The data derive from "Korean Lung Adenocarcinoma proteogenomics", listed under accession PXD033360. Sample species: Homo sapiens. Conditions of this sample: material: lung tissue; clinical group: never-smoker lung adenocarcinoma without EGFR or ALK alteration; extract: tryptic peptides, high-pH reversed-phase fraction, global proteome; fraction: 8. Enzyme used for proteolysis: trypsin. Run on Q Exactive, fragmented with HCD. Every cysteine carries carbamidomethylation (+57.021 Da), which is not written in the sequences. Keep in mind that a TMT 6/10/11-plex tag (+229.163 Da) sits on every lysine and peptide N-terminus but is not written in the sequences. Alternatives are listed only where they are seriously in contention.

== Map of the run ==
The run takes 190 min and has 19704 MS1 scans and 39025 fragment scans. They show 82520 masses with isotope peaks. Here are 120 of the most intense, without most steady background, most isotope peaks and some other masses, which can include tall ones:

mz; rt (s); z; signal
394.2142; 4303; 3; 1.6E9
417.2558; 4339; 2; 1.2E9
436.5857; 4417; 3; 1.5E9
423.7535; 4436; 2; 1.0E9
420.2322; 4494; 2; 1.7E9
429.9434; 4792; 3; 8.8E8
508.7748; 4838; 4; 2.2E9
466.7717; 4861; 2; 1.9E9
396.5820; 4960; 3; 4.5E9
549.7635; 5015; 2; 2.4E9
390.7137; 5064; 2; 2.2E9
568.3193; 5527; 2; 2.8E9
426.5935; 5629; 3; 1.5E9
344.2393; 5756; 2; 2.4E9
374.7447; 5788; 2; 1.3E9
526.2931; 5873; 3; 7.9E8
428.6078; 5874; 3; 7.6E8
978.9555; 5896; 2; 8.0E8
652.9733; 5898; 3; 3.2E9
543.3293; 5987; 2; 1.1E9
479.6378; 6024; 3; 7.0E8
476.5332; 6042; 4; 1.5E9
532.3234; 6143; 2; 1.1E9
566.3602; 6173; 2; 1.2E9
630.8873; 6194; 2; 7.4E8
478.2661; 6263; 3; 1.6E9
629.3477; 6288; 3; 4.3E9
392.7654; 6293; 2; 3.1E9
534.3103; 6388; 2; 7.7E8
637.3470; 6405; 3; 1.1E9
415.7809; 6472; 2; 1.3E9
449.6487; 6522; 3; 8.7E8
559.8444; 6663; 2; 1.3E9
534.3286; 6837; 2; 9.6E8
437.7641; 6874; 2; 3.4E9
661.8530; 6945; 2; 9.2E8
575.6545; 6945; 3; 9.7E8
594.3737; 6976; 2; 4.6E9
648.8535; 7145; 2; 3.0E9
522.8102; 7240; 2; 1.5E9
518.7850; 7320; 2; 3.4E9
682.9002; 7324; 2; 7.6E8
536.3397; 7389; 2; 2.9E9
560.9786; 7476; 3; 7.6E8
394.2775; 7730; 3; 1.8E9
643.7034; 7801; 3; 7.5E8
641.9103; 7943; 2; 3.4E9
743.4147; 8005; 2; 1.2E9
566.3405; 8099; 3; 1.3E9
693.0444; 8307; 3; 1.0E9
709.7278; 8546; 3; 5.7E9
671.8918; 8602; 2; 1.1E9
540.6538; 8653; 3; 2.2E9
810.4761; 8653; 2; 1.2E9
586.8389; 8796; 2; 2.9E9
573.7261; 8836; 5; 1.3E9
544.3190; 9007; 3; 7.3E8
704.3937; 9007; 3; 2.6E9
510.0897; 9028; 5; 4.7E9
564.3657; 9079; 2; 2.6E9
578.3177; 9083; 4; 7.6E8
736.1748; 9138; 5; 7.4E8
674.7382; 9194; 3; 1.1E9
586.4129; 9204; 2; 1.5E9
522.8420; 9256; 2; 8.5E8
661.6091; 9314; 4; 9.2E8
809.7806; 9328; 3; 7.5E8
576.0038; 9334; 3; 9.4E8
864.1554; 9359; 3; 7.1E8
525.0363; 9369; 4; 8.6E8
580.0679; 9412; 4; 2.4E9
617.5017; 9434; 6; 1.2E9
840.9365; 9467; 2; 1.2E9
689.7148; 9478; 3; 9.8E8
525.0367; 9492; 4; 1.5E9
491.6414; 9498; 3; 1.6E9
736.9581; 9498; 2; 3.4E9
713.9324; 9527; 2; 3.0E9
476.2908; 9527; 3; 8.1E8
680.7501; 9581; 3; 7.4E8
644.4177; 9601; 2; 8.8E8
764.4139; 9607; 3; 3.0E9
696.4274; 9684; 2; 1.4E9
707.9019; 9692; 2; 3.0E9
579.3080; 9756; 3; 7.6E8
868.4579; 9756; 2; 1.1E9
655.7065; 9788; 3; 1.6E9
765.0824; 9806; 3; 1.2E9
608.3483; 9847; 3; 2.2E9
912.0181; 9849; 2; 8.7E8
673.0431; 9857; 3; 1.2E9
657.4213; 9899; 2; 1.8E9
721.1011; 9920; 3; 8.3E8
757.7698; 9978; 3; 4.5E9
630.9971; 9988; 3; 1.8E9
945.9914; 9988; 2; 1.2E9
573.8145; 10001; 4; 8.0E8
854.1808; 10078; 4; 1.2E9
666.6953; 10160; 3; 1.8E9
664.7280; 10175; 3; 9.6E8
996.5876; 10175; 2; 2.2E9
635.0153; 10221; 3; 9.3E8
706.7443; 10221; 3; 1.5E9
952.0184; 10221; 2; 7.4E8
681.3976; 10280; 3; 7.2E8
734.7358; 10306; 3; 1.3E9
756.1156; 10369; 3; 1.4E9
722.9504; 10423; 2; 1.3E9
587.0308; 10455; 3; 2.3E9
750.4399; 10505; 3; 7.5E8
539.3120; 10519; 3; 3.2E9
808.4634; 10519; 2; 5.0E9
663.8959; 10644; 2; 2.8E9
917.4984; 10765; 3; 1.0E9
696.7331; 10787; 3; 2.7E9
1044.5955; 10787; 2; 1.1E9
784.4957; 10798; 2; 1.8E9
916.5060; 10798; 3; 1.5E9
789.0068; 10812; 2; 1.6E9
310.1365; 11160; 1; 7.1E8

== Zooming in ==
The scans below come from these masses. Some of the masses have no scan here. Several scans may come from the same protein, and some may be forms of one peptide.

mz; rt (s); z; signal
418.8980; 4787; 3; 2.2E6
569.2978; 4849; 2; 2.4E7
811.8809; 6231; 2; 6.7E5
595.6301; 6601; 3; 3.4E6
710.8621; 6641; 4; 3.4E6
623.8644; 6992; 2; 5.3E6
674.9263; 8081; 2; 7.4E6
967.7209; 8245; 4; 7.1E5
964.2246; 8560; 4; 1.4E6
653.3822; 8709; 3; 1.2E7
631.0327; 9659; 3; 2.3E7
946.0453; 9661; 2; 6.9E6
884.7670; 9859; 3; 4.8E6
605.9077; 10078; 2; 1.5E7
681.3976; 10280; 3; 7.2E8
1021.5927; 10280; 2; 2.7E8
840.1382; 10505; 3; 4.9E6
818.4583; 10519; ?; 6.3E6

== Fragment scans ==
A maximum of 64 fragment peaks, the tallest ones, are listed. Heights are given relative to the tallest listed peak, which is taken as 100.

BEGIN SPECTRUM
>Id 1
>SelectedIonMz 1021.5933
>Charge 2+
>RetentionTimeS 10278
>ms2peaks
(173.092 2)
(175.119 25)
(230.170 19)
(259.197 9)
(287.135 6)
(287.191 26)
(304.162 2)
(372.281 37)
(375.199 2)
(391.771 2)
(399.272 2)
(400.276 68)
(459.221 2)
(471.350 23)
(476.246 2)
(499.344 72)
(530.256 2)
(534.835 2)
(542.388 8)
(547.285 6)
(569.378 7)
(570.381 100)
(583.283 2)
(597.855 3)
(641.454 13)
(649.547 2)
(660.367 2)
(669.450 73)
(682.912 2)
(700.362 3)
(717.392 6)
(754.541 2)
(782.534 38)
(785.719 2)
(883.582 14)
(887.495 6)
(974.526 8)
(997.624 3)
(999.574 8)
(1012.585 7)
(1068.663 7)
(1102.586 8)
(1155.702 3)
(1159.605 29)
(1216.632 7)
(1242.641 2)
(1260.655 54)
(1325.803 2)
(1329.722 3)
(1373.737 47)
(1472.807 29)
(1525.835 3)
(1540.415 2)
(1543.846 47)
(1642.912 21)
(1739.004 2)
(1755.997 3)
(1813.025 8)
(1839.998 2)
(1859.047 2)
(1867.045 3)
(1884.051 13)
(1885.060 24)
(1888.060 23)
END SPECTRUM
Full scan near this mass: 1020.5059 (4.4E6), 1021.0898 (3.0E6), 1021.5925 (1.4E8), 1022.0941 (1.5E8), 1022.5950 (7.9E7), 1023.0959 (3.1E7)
Interpretation: GLVAVITGGASGLGLATAER, 0.99
Protein: 3-hydroxyacyl-CoA dehydrogenase type-2 (HSD17B10, Q99714)
Annotation:
173.092	int AT
175.119	y(1)
230.170	cleaved tag
259.197	a(1)
287.135	y(2)-17
287.191	b(1)
304.162	y(2)
372.281	a(2)
375.199	y(3)
400.276	b(2)
459.221	y(4)-17
471.350	a(3)
476.246	y(4)
499.344	b(3)
530.256	y(5)-17
542.388	a(4)
547.285	y(5)
570.381	b(4)
641.454	a(5)
660.367	y(6)
669.450	b(5)
700.362	y(7)-17
717.392	y(7)
754.541	a(6)
782.534	b(6)
883.582	b(7)
887.495	y(9)
974.526	y(10)
997.624	b(9)
1012.585	precursor-18^2
1068.663	b(10)
1102.586	y(12)
1155.702	b(11)
1159.605	y(13)
1242.641	y(14)-18
1260.655	y(14)
1325.803	b(13)
1373.737	y(15)
1472.807	y(16)
1525.835	y(17)-18
1543.846	y(17)
1642.912	y(18)
1755.997	y(19)

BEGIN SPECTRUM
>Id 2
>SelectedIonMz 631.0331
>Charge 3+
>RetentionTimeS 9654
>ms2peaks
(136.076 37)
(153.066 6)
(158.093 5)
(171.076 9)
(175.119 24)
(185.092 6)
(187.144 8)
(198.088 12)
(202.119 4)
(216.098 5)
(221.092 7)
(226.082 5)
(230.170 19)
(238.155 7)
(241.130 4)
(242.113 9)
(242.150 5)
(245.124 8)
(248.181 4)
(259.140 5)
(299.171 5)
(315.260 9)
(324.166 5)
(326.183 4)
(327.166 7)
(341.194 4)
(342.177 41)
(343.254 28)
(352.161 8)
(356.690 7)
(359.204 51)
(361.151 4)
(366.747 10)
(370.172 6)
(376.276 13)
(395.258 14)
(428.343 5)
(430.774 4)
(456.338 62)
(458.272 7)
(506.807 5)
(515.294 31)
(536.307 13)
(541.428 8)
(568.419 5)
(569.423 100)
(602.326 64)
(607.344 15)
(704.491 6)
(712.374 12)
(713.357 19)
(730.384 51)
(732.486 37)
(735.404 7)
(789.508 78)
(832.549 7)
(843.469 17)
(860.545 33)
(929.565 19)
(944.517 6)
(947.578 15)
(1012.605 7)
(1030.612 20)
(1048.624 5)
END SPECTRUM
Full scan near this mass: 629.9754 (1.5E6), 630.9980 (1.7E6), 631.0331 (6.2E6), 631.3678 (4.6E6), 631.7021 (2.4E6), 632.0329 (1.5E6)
Interpretation: LLIYAASSLQSGVPSR, 0.99
Protein: Immunoglobulin kappa variable 1D-12 (IGKV1D-12, P01611) (or a close relative)
Annotation:
136.076	imm. Y
158.093	y(1)-17
175.119	y(1)
185.092	int PS
198.088	int QS-18
216.098	int QS
230.170	cleaved tag
242.150	int LQ
245.124	y(2)-17
315.260	a(1)
341.194	y(3)-18
342.177	y(3)-17
343.254	b(1)
356.690	y(7)-18^2
359.204	y(3)
428.343	a(2)
456.338	b(2)
458.272	y(4)
515.294	y(5)
541.428	a(3)
569.423	b(3)
602.326	y(6)
704.491	a(4)
712.374	y(7)-18
713.357	y(7)-17
730.384	y(7)
732.486	b(4)
843.469	y(8)
1030.612	b(8)-18
1048.624	b(8)

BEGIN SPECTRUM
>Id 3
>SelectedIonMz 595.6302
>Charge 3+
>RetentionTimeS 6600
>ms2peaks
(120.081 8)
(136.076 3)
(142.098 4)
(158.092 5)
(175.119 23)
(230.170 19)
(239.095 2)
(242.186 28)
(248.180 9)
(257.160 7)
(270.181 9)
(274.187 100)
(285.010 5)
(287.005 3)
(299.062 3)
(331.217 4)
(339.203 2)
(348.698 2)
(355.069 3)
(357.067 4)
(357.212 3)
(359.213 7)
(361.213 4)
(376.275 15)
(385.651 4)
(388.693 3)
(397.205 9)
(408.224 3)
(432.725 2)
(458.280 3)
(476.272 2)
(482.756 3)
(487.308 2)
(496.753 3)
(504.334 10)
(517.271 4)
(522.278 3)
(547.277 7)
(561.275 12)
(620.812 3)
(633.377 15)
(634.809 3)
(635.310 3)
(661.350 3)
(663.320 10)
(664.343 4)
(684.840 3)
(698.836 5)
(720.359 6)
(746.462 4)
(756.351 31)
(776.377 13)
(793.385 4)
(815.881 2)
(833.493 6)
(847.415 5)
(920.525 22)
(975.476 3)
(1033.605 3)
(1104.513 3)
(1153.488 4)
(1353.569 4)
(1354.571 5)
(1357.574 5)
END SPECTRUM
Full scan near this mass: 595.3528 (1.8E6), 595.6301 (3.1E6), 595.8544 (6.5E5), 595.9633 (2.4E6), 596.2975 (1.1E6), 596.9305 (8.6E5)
Interpretation: EYRDAQEFGADVR, 0.99
Protein: Bromodomain-containing protein 4 (BRD4, O60885)
Annotation:
120.081	imm. F
136.076	imm. Y
158.092	y(1)-17
175.119	y(1)
230.170	cleaved tag
257.160	y(2)-17
274.187	y(2)
331.217	a(1)
359.213	b(1)
388.693	b(4)-17^2
397.205	b(4)^2
432.725	b(5)^2
496.753	b(6)^2
517.271	y(5)
522.278	b(2)
561.275	b(7)^2
634.809	b(8)^2
635.310	b(8)^2+i
661.350	b(3)-17
663.320	b(9)^2
664.343	y(6)
698.836	b(10)^2
756.351	b(11)^2
776.377	b(4)-17
793.385	y(7)
847.415	b(5)-17
975.476	b(6)-17
1104.513	b(7)-17

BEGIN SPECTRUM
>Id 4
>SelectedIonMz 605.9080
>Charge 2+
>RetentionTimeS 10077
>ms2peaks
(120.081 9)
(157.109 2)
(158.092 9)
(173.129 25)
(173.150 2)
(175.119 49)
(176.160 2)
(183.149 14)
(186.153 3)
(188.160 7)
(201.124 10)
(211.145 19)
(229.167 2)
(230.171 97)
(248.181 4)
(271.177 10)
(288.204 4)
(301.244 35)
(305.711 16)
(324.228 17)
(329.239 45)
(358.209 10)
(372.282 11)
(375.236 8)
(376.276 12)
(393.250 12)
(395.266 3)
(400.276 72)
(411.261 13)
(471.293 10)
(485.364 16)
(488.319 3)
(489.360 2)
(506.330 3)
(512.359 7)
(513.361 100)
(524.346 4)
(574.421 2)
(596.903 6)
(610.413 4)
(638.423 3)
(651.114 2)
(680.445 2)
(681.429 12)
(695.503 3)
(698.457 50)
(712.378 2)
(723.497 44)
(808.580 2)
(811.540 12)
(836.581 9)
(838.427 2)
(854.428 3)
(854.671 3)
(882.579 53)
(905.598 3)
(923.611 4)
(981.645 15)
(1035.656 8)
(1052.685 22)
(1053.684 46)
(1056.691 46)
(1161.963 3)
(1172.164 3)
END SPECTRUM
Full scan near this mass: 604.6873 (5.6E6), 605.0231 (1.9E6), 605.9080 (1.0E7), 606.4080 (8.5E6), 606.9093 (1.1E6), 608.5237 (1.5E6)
Interpretation: VAIPLLSIR, 0.99
Protein: Multiple C2 and transmembrane domain-containing protein 2 (MCTP2, Q6DN12)
Annotation:
157.109	y(1)-18
158.092	y(1)-17
173.129	int LS-28
175.119	y(1)
183.149	int IP-28
201.124	int LS
211.145	int IP
230.171	cleaved tag
271.177	y(2)-17
288.204	y(2)
301.244	a(1)
324.228	int IPL
329.239	b(1)
358.209	y(3)-17
372.282	a(2)
375.236	y(3)
395.266	int AIPL
400.276	b(2)
411.261	int PLLS
471.293	y(4)-17
485.364	a(3)
488.319	y(4)
513.361	b(3)
524.346	int PLLSI
596.903	precursor-18^2
610.413	b(4)
680.445	y(6)-18
681.429	y(6)-17
695.503	a(5)
698.457	y(6)
723.497	b(5)
811.540	y(7)
836.581	b(6)
882.579	y(8)
905.598	b(7)-18
923.611	b(7)

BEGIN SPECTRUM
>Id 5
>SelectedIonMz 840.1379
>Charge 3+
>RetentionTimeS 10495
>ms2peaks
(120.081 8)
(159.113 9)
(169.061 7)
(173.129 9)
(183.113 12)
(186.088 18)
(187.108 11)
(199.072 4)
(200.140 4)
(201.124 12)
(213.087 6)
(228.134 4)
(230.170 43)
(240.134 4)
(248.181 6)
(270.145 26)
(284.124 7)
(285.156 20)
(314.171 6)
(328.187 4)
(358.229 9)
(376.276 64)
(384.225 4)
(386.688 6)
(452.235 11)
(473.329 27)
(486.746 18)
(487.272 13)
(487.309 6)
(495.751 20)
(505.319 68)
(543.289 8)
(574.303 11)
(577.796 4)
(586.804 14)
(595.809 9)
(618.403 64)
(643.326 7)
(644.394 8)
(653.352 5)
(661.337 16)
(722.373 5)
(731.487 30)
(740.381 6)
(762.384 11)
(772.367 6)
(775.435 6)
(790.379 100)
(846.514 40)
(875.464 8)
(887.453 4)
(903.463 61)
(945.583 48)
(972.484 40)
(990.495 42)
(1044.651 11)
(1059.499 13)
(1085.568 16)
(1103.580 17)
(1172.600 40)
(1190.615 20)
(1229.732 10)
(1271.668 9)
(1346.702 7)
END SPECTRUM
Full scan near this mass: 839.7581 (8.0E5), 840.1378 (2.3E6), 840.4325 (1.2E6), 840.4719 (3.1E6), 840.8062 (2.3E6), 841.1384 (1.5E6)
Interpretation: QESSEISLSVGQVVDIIEK, 0.99
Protein: SH3 and PX domain-containing protein 2B (SH3PXD2B, A1X283)
Annotation:
159.113	int SV-28
173.129	int IS-28
183.113	int IS-18
186.088	int GQ
187.108	int SV
200.140	int QV-28
201.124	int IS
228.134	int QV
230.170	cleaved tag
285.156	int VGQ
314.171	int VVD
328.187	int VDI
358.229	b(1)
376.276	y(1)
384.225	int VGQV
487.272	b(2)
487.309	y(2)-18
505.319	y(2)
574.303	b(3)
618.403	y(3)
643.326	b(4)-18
661.337	b(4)
731.487	y(4)
762.384	a(5)
772.367	b(5)-18
790.379	b(5)
846.514	y(5)
875.464	a(6)
903.463	b(6)
945.583	y(6)
972.484	b(7)-18
990.495	b(7)
1044.651	y(7)
1085.568	b(8)-18
1103.580	b(8)
1172.600	b(9)-18
1190.615	b(9)
1229.732	y(9)
1271.668	b(10)-18
1346.702	b(11)

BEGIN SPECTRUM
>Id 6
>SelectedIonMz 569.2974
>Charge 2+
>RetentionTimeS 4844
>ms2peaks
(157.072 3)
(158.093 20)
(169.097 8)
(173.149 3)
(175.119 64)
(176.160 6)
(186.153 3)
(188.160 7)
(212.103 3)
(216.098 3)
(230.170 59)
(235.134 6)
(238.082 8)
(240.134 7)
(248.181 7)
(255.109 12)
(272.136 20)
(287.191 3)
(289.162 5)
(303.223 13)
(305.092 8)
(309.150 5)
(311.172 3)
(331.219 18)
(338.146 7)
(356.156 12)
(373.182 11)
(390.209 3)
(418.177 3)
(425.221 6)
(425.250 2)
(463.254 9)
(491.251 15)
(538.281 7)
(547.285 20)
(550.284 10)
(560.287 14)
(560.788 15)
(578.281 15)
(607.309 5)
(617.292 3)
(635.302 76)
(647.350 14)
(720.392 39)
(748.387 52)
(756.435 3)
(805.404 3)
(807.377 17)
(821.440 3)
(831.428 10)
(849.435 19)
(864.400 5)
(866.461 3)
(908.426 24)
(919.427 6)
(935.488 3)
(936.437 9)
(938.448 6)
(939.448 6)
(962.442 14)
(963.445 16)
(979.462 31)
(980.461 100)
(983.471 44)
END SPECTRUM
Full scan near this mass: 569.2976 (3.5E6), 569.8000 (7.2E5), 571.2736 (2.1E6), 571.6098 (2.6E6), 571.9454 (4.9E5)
Interpretation: TCSGLTNR, 0.99
Protein: Protein disulfide isomerase CRELD2 (CRELD2, Q6UXH1)
Annotation:
158.093	y(1)-17
175.119	y(1)
216.098	int TN
230.170	cleaved tag
272.136	y(2)-17
289.162	y(2)
303.223	a(1)
305.092	int CSG
331.219	b(1)
373.182	y(3)-17
390.209	y(3)
418.177	int CSGL
463.254	a(2)
491.251	b(2)
550.284	a(3)
560.287	precursor-18^2
560.788	precursor-17^2
578.281	b(3)
607.309	a(4)
617.292	b(4)-18
635.302	b(4)
647.350	y(6)
720.392	a(5)
748.387	b(5)
807.377	y(7)
821.440	a(6)
831.428	b(6)-18
849.435	b(6)

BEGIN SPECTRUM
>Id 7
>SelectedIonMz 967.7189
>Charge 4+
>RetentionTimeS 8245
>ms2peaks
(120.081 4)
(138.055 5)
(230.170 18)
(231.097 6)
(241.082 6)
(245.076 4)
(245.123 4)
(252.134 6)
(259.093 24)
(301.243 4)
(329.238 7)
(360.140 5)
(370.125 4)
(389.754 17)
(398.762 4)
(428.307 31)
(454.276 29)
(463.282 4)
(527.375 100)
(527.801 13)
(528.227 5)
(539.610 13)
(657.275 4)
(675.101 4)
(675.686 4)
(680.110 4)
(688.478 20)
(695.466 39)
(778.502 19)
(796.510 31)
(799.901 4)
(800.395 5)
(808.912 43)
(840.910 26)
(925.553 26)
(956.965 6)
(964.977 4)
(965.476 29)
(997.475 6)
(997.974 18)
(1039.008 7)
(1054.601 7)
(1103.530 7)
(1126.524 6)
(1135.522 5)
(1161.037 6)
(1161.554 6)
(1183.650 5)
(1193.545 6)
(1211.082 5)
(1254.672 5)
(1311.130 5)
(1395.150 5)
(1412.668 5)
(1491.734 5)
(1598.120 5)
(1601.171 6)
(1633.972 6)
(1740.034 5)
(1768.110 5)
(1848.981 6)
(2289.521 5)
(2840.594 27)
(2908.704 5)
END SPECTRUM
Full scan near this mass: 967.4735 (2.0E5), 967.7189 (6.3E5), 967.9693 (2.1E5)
Interpretation: VVVPATEEEAEVDEFPTDGEM(ox)SAQEEDRRK isolated at M+1, 0.90
Protein: Pescadillo homolog (PES1, O00541)
Annotation:
120.081	imm. F
230.170	cleaved tag
231.097	int TE
241.082	int EE-18
245.076	int DE
259.093	int EE
301.243	a(1)
329.238	b(1)
360.140	int TEE
428.307	b(2)
527.375	b(3)
528.227	int PATEE
657.275	int PATEEE
688.478	y(3)
695.466	b(5)
778.502	b(6)-18
796.510	b(6)
808.912	y(12)-64^2
840.910	y(12)^2
925.553	b(7)
965.476	y(15)-64^2
997.475	y(15)^2
997.974	y(15)^2+i
1054.601	b(8)
1103.530	y(17)-64^2
1126.524	y(17)-18^2
1135.522	y(17)^2
1183.650	b(9)
1254.672	b(10)

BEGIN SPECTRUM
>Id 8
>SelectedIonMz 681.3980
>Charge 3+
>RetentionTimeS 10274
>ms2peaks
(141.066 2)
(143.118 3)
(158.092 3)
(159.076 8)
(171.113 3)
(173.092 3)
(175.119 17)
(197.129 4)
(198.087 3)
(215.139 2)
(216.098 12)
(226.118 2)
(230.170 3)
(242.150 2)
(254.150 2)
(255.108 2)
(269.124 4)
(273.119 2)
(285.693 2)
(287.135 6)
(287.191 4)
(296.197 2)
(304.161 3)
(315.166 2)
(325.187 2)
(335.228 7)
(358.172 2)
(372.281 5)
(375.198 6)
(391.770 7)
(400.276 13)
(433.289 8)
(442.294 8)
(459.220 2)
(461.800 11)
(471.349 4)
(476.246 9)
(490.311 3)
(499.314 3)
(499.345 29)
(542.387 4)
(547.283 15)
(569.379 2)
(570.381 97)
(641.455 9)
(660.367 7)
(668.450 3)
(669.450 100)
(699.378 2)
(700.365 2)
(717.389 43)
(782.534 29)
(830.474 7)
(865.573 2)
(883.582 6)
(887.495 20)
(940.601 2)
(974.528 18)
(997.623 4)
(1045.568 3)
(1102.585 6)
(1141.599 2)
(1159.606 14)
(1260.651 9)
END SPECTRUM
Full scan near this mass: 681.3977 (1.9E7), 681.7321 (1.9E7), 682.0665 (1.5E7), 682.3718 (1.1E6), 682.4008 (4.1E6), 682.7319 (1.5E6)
Same neutral mass as scan 1, in a different charge state and at about the same time. Shared peaks include scan 1's y(5), y(6), y(7), y(9), y(10), y(12), y(13) and y(14).
Interpretation: GLVAVITGGASGLGLATAER, 0.99
Protein: 3-hydroxyacyl-CoA dehydrogenase type-2 (HSD17B10, Q99714)
Annotation:
141.066	int TG-18
143.118	int VA-28
158.092	y(1)-17
159.076	int TG
171.113	int VA
173.092	int AT
175.119	y(1)
197.129	int IT-18
198.087	int TGG-18
215.139	int IT
216.098	int TGG
230.170	cleaved tag
242.150	int GLA
273.119	int GGAS
287.135	y(2)-17
287.191	b(1)
304.161	y(2)
315.166	int SGLG
358.172	y(3)-17
372.281	a(2)
375.198	y(3)
400.276	b(2)
459.220	y(4)-17
471.349	a(3)
476.246	y(4)
499.345	b(3)
542.387	a(4)
547.283	y(5)
570.381	b(4)
641.455	a(5)
660.367	y(6)
669.450	b(5)
699.378	y(7)-18
700.365	y(7)-17
717.389	y(7)
782.534	b(6)
830.474	y(8)
865.573	b(7)-18
883.582	b(7)
887.495	y(9)
940.601	b(8)
974.528	y(10)
997.623	b(9)
1045.568	y(11)
1102.585	y(12)
1141.599	y(13)-18
1159.606	y(13)
1260.651	y(14)

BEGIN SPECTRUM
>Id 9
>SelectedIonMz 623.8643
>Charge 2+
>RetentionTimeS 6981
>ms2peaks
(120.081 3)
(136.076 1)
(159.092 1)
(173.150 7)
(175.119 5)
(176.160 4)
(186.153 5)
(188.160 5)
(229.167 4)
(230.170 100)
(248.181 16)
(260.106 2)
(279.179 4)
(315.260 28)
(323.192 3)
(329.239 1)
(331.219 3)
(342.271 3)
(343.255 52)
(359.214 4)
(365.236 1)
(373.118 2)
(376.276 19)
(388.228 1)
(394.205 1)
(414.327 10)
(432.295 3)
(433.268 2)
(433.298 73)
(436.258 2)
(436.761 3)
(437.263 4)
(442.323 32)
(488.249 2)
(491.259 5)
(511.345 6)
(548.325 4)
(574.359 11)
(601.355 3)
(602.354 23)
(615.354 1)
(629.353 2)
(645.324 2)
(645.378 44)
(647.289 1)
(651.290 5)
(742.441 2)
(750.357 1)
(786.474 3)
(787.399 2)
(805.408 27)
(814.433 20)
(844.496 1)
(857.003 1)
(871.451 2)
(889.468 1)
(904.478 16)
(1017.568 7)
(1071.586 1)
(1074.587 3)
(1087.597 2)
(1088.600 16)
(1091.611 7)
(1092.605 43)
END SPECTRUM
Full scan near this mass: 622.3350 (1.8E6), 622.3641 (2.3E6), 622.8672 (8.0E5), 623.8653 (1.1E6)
Interpretation: LVCPDGK, 0.99
Protein: Isocitrate dehydrogenase [NADP] cytoplasmic (IDH1, O75874) (or a close relative)
Annotation:
230.170	cleaved tag
260.106	int VC
315.260	a(1)
323.192	y(4)^2
343.255	b(1)
373.118	int CPD
376.276	y(1)
394.205	y(5)-18^2
414.327	a(2)
433.298	y(2)
442.323	b(2)
548.325	y(3)
574.359	a(3)
602.354	b(3)
615.354	precursor-17^2
645.378	y(4)
787.399	y(5)-18
805.408	y(5)
814.433	b(5)
871.451	b(6)
904.478	y(6)

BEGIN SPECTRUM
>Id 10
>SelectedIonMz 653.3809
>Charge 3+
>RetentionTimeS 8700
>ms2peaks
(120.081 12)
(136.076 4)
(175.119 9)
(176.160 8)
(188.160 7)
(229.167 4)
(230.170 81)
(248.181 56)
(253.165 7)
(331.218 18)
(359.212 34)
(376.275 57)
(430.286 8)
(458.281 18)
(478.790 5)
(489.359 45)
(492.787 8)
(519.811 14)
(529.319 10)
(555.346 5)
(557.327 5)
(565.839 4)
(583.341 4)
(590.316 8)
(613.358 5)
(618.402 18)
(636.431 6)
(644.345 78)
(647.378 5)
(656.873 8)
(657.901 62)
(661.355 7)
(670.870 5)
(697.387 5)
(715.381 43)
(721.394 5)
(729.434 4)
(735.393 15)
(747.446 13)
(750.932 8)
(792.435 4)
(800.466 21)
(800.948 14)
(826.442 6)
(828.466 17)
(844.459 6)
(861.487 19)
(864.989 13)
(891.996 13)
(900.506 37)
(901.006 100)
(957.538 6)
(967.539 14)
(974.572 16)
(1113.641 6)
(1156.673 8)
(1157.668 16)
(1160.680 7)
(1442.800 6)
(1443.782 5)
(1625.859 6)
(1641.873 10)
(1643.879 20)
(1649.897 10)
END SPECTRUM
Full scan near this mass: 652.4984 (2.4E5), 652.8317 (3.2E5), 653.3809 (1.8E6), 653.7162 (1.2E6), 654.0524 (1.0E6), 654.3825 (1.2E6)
Interpretation: EVADAIRLNEELK, 0.99
Protein: 45 kDa calcium-binding protein (SDF4, Q9BRK5)
Annotation:
230.170	cleaved tag
331.218	a(1)
359.212	b(1)
376.275	y(1)
430.286	a(2)
458.281	b(2)
489.359	y(2)
492.787	b(7)^2
529.319	b(3)
557.327	y(7)-17^2
565.839	y(7)^2
618.402	y(3)
644.345	b(4)
647.378	precursor-18^3
657.901	y(9)^2
670.870	b(10)^2
715.381	b(5)
729.434	y(4)-18
735.393	b(11)^2
747.446	y(4)
750.932	y(11)^2
800.466	y(12)^2
828.466	b(6)
844.459	y(5)-17
861.487	y(5)
957.538	y(6)-17
967.539	b(7)-17
974.572	y(6)
1113.641	y(7)-17

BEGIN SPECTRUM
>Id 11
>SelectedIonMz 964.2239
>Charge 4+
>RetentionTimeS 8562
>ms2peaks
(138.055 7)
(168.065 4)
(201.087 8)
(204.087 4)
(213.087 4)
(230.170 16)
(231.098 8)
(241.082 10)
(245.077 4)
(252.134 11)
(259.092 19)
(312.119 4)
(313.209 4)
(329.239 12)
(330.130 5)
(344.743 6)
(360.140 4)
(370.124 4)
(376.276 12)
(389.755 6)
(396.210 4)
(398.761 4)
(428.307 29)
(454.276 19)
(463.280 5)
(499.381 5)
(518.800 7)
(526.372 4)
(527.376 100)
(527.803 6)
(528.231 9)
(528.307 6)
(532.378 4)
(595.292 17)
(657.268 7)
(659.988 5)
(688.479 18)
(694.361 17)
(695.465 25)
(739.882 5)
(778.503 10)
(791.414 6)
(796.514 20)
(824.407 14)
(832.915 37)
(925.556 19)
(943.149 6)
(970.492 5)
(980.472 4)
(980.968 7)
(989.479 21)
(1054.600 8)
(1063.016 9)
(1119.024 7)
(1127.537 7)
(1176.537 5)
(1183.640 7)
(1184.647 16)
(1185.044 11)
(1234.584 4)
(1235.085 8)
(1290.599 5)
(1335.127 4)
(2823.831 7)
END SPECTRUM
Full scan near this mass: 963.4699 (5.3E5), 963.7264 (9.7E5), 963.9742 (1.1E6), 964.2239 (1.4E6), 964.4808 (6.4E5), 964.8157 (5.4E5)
Interpretation: VVVPATEEEAEVDEFPTDGEMSAQEEDRRK isolated at M+3, 0.99
Protein: Pescadillo homolog (PES1, O00541)
Annotation:
201.087	int EA
213.087	int TE-18
230.170	cleaved tag
231.098	int TE
241.082	int EE-18
245.077	int DE
259.092	int EE
312.119	int EEA-18
313.209	int RR
329.239	b(1)
330.130	int EEA
344.743	y(3)^2
360.140	int TEE
376.276	y(1)
428.307	b(2)
499.381	a(3)
527.376	b(3)
528.231	int PATEE
532.378	y(2)
657.268	int PATEEE
659.988	y(15)^3
688.479	y(3)
695.465	b(5)
739.882	y(10)^2
778.503	b(6)-18
796.514	b(6)
824.407	y(12)-17^2
832.915	y(12)^2
925.556	b(7)
980.472	y(15)-18^2
980.968	y(15)-17^2
989.479	y(15)^2
1054.600	b(8)
1063.016	y(16)^2
1119.024	y(17)-17^2
1127.537	y(17)^2
1176.537	y(18)-17^2
1183.640	b(9)
1184.647	b(9)+i
1185.044	y(18)^2
1234.584	y(19)^2
1235.085	y(19)^2+i
1290.599	y(20)-17^2

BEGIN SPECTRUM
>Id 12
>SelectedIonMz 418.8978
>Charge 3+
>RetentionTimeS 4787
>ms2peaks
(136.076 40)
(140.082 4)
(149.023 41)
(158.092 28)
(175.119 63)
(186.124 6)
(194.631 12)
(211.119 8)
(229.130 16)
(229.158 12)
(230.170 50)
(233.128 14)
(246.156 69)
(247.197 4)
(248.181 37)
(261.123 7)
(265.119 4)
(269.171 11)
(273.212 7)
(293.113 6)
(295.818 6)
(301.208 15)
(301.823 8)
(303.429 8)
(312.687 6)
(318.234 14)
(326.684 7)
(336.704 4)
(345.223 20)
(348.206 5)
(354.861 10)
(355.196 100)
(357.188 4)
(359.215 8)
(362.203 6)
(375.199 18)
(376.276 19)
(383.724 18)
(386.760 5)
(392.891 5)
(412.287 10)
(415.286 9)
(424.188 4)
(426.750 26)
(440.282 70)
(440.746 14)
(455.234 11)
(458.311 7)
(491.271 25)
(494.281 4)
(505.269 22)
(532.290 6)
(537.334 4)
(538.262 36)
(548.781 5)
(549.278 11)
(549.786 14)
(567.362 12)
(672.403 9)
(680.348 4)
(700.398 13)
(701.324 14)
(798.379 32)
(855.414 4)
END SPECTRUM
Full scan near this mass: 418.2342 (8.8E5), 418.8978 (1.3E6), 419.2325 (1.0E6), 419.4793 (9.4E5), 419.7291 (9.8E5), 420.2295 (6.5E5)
Interpretation: ARPYYEAR, 0.99
Protein: SH3 domain-binding protein 5-like (SH3BP5L, Q7L8J4)
Annotation:
136.076	imm. Y
158.092	y(1)-17
175.119	y(1)
229.130	y(2)-17
229.158	b(2)^2
230.170	cleaved tag
246.156	y(2)
261.123	y(4)-17^2
265.119	int YE-28
269.171	b(3)-17^2
273.212	a(1)
293.113	int YE
301.208	b(1)
357.188	y(3)-18
359.215	b(4)^2
375.199	y(3)
424.188	int PYY
440.282	b(2)-17
440.746	b(5)^2
505.269	b(6)^2
537.334	b(3)-17
538.262	y(4)
700.398	b(4)-17
701.324	y(5)
798.379	y(6)

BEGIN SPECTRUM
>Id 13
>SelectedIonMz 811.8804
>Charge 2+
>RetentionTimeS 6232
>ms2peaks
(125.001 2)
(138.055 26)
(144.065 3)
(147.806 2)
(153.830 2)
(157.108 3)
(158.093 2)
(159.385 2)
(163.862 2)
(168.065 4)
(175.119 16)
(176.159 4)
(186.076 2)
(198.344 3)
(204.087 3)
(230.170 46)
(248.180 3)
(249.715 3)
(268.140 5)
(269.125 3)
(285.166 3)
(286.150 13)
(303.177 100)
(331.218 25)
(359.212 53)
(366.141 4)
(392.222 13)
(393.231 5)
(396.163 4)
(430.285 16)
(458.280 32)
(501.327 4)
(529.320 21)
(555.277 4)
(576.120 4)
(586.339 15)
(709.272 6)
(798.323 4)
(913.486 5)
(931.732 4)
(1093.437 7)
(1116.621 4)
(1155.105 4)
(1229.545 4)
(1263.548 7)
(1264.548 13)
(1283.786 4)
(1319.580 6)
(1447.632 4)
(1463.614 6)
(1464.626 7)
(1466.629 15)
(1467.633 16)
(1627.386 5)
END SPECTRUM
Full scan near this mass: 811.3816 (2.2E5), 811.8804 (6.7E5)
Interpretation: unknown

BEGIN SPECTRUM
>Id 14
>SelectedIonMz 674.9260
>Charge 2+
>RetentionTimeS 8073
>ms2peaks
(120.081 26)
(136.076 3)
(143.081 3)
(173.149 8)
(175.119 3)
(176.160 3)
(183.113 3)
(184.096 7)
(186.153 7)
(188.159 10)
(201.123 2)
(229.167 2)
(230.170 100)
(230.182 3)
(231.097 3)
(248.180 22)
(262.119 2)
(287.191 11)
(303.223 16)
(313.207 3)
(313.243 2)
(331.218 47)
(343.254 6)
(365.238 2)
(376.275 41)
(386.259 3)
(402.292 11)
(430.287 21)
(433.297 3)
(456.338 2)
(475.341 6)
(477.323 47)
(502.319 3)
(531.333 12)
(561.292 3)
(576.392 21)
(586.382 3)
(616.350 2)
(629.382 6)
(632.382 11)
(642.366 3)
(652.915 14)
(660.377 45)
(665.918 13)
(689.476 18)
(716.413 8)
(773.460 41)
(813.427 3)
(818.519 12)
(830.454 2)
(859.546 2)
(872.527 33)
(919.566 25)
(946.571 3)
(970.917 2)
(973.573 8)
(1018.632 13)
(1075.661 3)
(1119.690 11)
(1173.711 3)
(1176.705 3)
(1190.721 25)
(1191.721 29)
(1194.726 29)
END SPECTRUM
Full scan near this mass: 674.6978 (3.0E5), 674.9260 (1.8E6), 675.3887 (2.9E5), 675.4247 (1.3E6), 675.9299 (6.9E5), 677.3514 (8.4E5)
Interpretation: TVTELVTK, 0.99
Protein: pre-rRNA 2'-O-ribose RNA methyltransferase FTSJ3 (FTSJ3, Q8IY81)
Annotation:
183.113	int VT-18
201.123	int VT
230.170	cleaved tag
231.097	int TE
303.223	a(1)
331.218	b(1)
376.275	y(1)
402.292	a(2)
430.287	b(2)
477.323	y(2)
531.333	b(3)
576.392	y(3)
632.382	a(4)
642.366	b(4)-18
660.377	b(4)
665.918	precursor-18^2
689.476	y(4)
773.460	b(5)
818.519	y(5)
872.527	b(6)
919.566	y(6)
973.573	b(7)
1018.632	y(7)

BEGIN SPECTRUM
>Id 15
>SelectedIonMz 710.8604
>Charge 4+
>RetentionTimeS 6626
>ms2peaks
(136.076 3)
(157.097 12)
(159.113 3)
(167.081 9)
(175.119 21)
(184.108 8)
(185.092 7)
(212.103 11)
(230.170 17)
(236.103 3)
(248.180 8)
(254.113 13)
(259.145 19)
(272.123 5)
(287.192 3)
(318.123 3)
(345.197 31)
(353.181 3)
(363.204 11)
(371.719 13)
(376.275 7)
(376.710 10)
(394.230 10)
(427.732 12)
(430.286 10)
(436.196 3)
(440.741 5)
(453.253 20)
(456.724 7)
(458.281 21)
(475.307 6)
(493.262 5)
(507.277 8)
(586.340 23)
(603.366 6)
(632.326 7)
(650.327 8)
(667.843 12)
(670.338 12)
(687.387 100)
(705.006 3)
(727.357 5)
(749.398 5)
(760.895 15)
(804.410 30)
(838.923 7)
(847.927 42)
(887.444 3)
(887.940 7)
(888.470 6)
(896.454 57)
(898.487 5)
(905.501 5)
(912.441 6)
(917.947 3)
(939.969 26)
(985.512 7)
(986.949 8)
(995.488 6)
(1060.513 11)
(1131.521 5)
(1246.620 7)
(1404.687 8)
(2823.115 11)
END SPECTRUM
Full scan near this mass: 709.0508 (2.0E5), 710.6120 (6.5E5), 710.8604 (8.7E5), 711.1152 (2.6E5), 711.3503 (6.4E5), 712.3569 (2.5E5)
Interpretation: DIQM(ox)TQSPSSVSASVGDRVTITCR, 0.98
Protein: Immunoglobulin kappa variable 1D-12 (IGKV1D-12, P01611) (or a close relative)
Annotation:
157.097	int VG
167.081	int SP-18
175.119	y(1)
185.092	int SP
230.170	cleaved tag
254.113	int SPS-18
272.123	int SPS
318.123	y(2)-17
345.197	b(1)
430.286	a(2)
436.196	y(3)
453.253	y(7)^2
458.281	b(2)
586.340	b(3)
632.326	y(11)^2
650.327	y(5)
667.843	y(12)^2
749.398	y(6)
760.895	y(14)^2
804.410	y(15)^2
838.923	y(16)-18^2
847.927	y(16)^2
887.444	y(17)-18^2
887.940	y(17)-17^2
888.470	y(7)-17
896.454	y(17)^2
898.487	b(6)-64
905.501	y(7)
939.969	y(18)^2
985.512	b(7)-64
995.488	y(19)-17^2
1060.513	y(9)-17
1246.620	y(11)-17
1404.687	y(13)-17

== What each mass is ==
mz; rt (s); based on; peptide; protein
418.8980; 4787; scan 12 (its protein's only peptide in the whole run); ARPYYEAR; SH3BP5L (rests on one peptide)
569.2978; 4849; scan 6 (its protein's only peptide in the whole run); TCSGLTNR; CRELD2 (rests on one peptide)
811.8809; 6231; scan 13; unknown; -
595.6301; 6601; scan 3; EYRDAQEFGADVR; BRD4
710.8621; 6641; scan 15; DIQM(ox)TQSPSSVSASVGDRVTITCR; IGKV1D-12 (or a close relative)
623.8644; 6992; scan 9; LVCPDGK; IDH1 (or a close relative)
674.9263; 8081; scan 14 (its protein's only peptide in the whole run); TVTELVTK; FTSJ3 (rests on one peptide)
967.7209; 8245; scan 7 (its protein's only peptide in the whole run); VVVPATEEEAEVDEFPTDGEM(ox)SAQEEDRRK isolated at M+1; PES1 (rests on one peptide)
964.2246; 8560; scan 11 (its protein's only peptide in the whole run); VVVPATEEEAEVDEFPTDGEMSAQEEDRRK isolated at M+3; PES1 (rests on one peptide)
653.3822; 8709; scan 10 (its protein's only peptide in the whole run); EVADAIRLNEELK; SDF4 (rests on one peptide)
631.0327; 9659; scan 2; LLIYAASSLQSGVPSR; IGKV1D-12 (or a close relative)
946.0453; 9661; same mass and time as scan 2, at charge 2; LLIYAASSLQSGVPSR; IGKV1D-12 (or a close relative)
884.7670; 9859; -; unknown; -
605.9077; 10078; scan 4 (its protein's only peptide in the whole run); VAIPLLSIR; MCTP2 (rests on one peptide)
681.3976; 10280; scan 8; GLVAVITGGASGLGLATAER; HSD17B10
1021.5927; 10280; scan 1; GLVAVITGGASGLGLATAER; HSD17B10
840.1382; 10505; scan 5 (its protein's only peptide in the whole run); QESSEISLSVGQVVDIIEK; SH3PXD2B (rests on one peptide)
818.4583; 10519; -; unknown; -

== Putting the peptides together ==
- Scans 2 and 15: 2 peptides of Immunoglobulin kappa variable 1D-12 (IGKV1D-12, P01611). These scans cover residues 23-46 and 68-83 of its 117 residues. Each could also come from a close relative.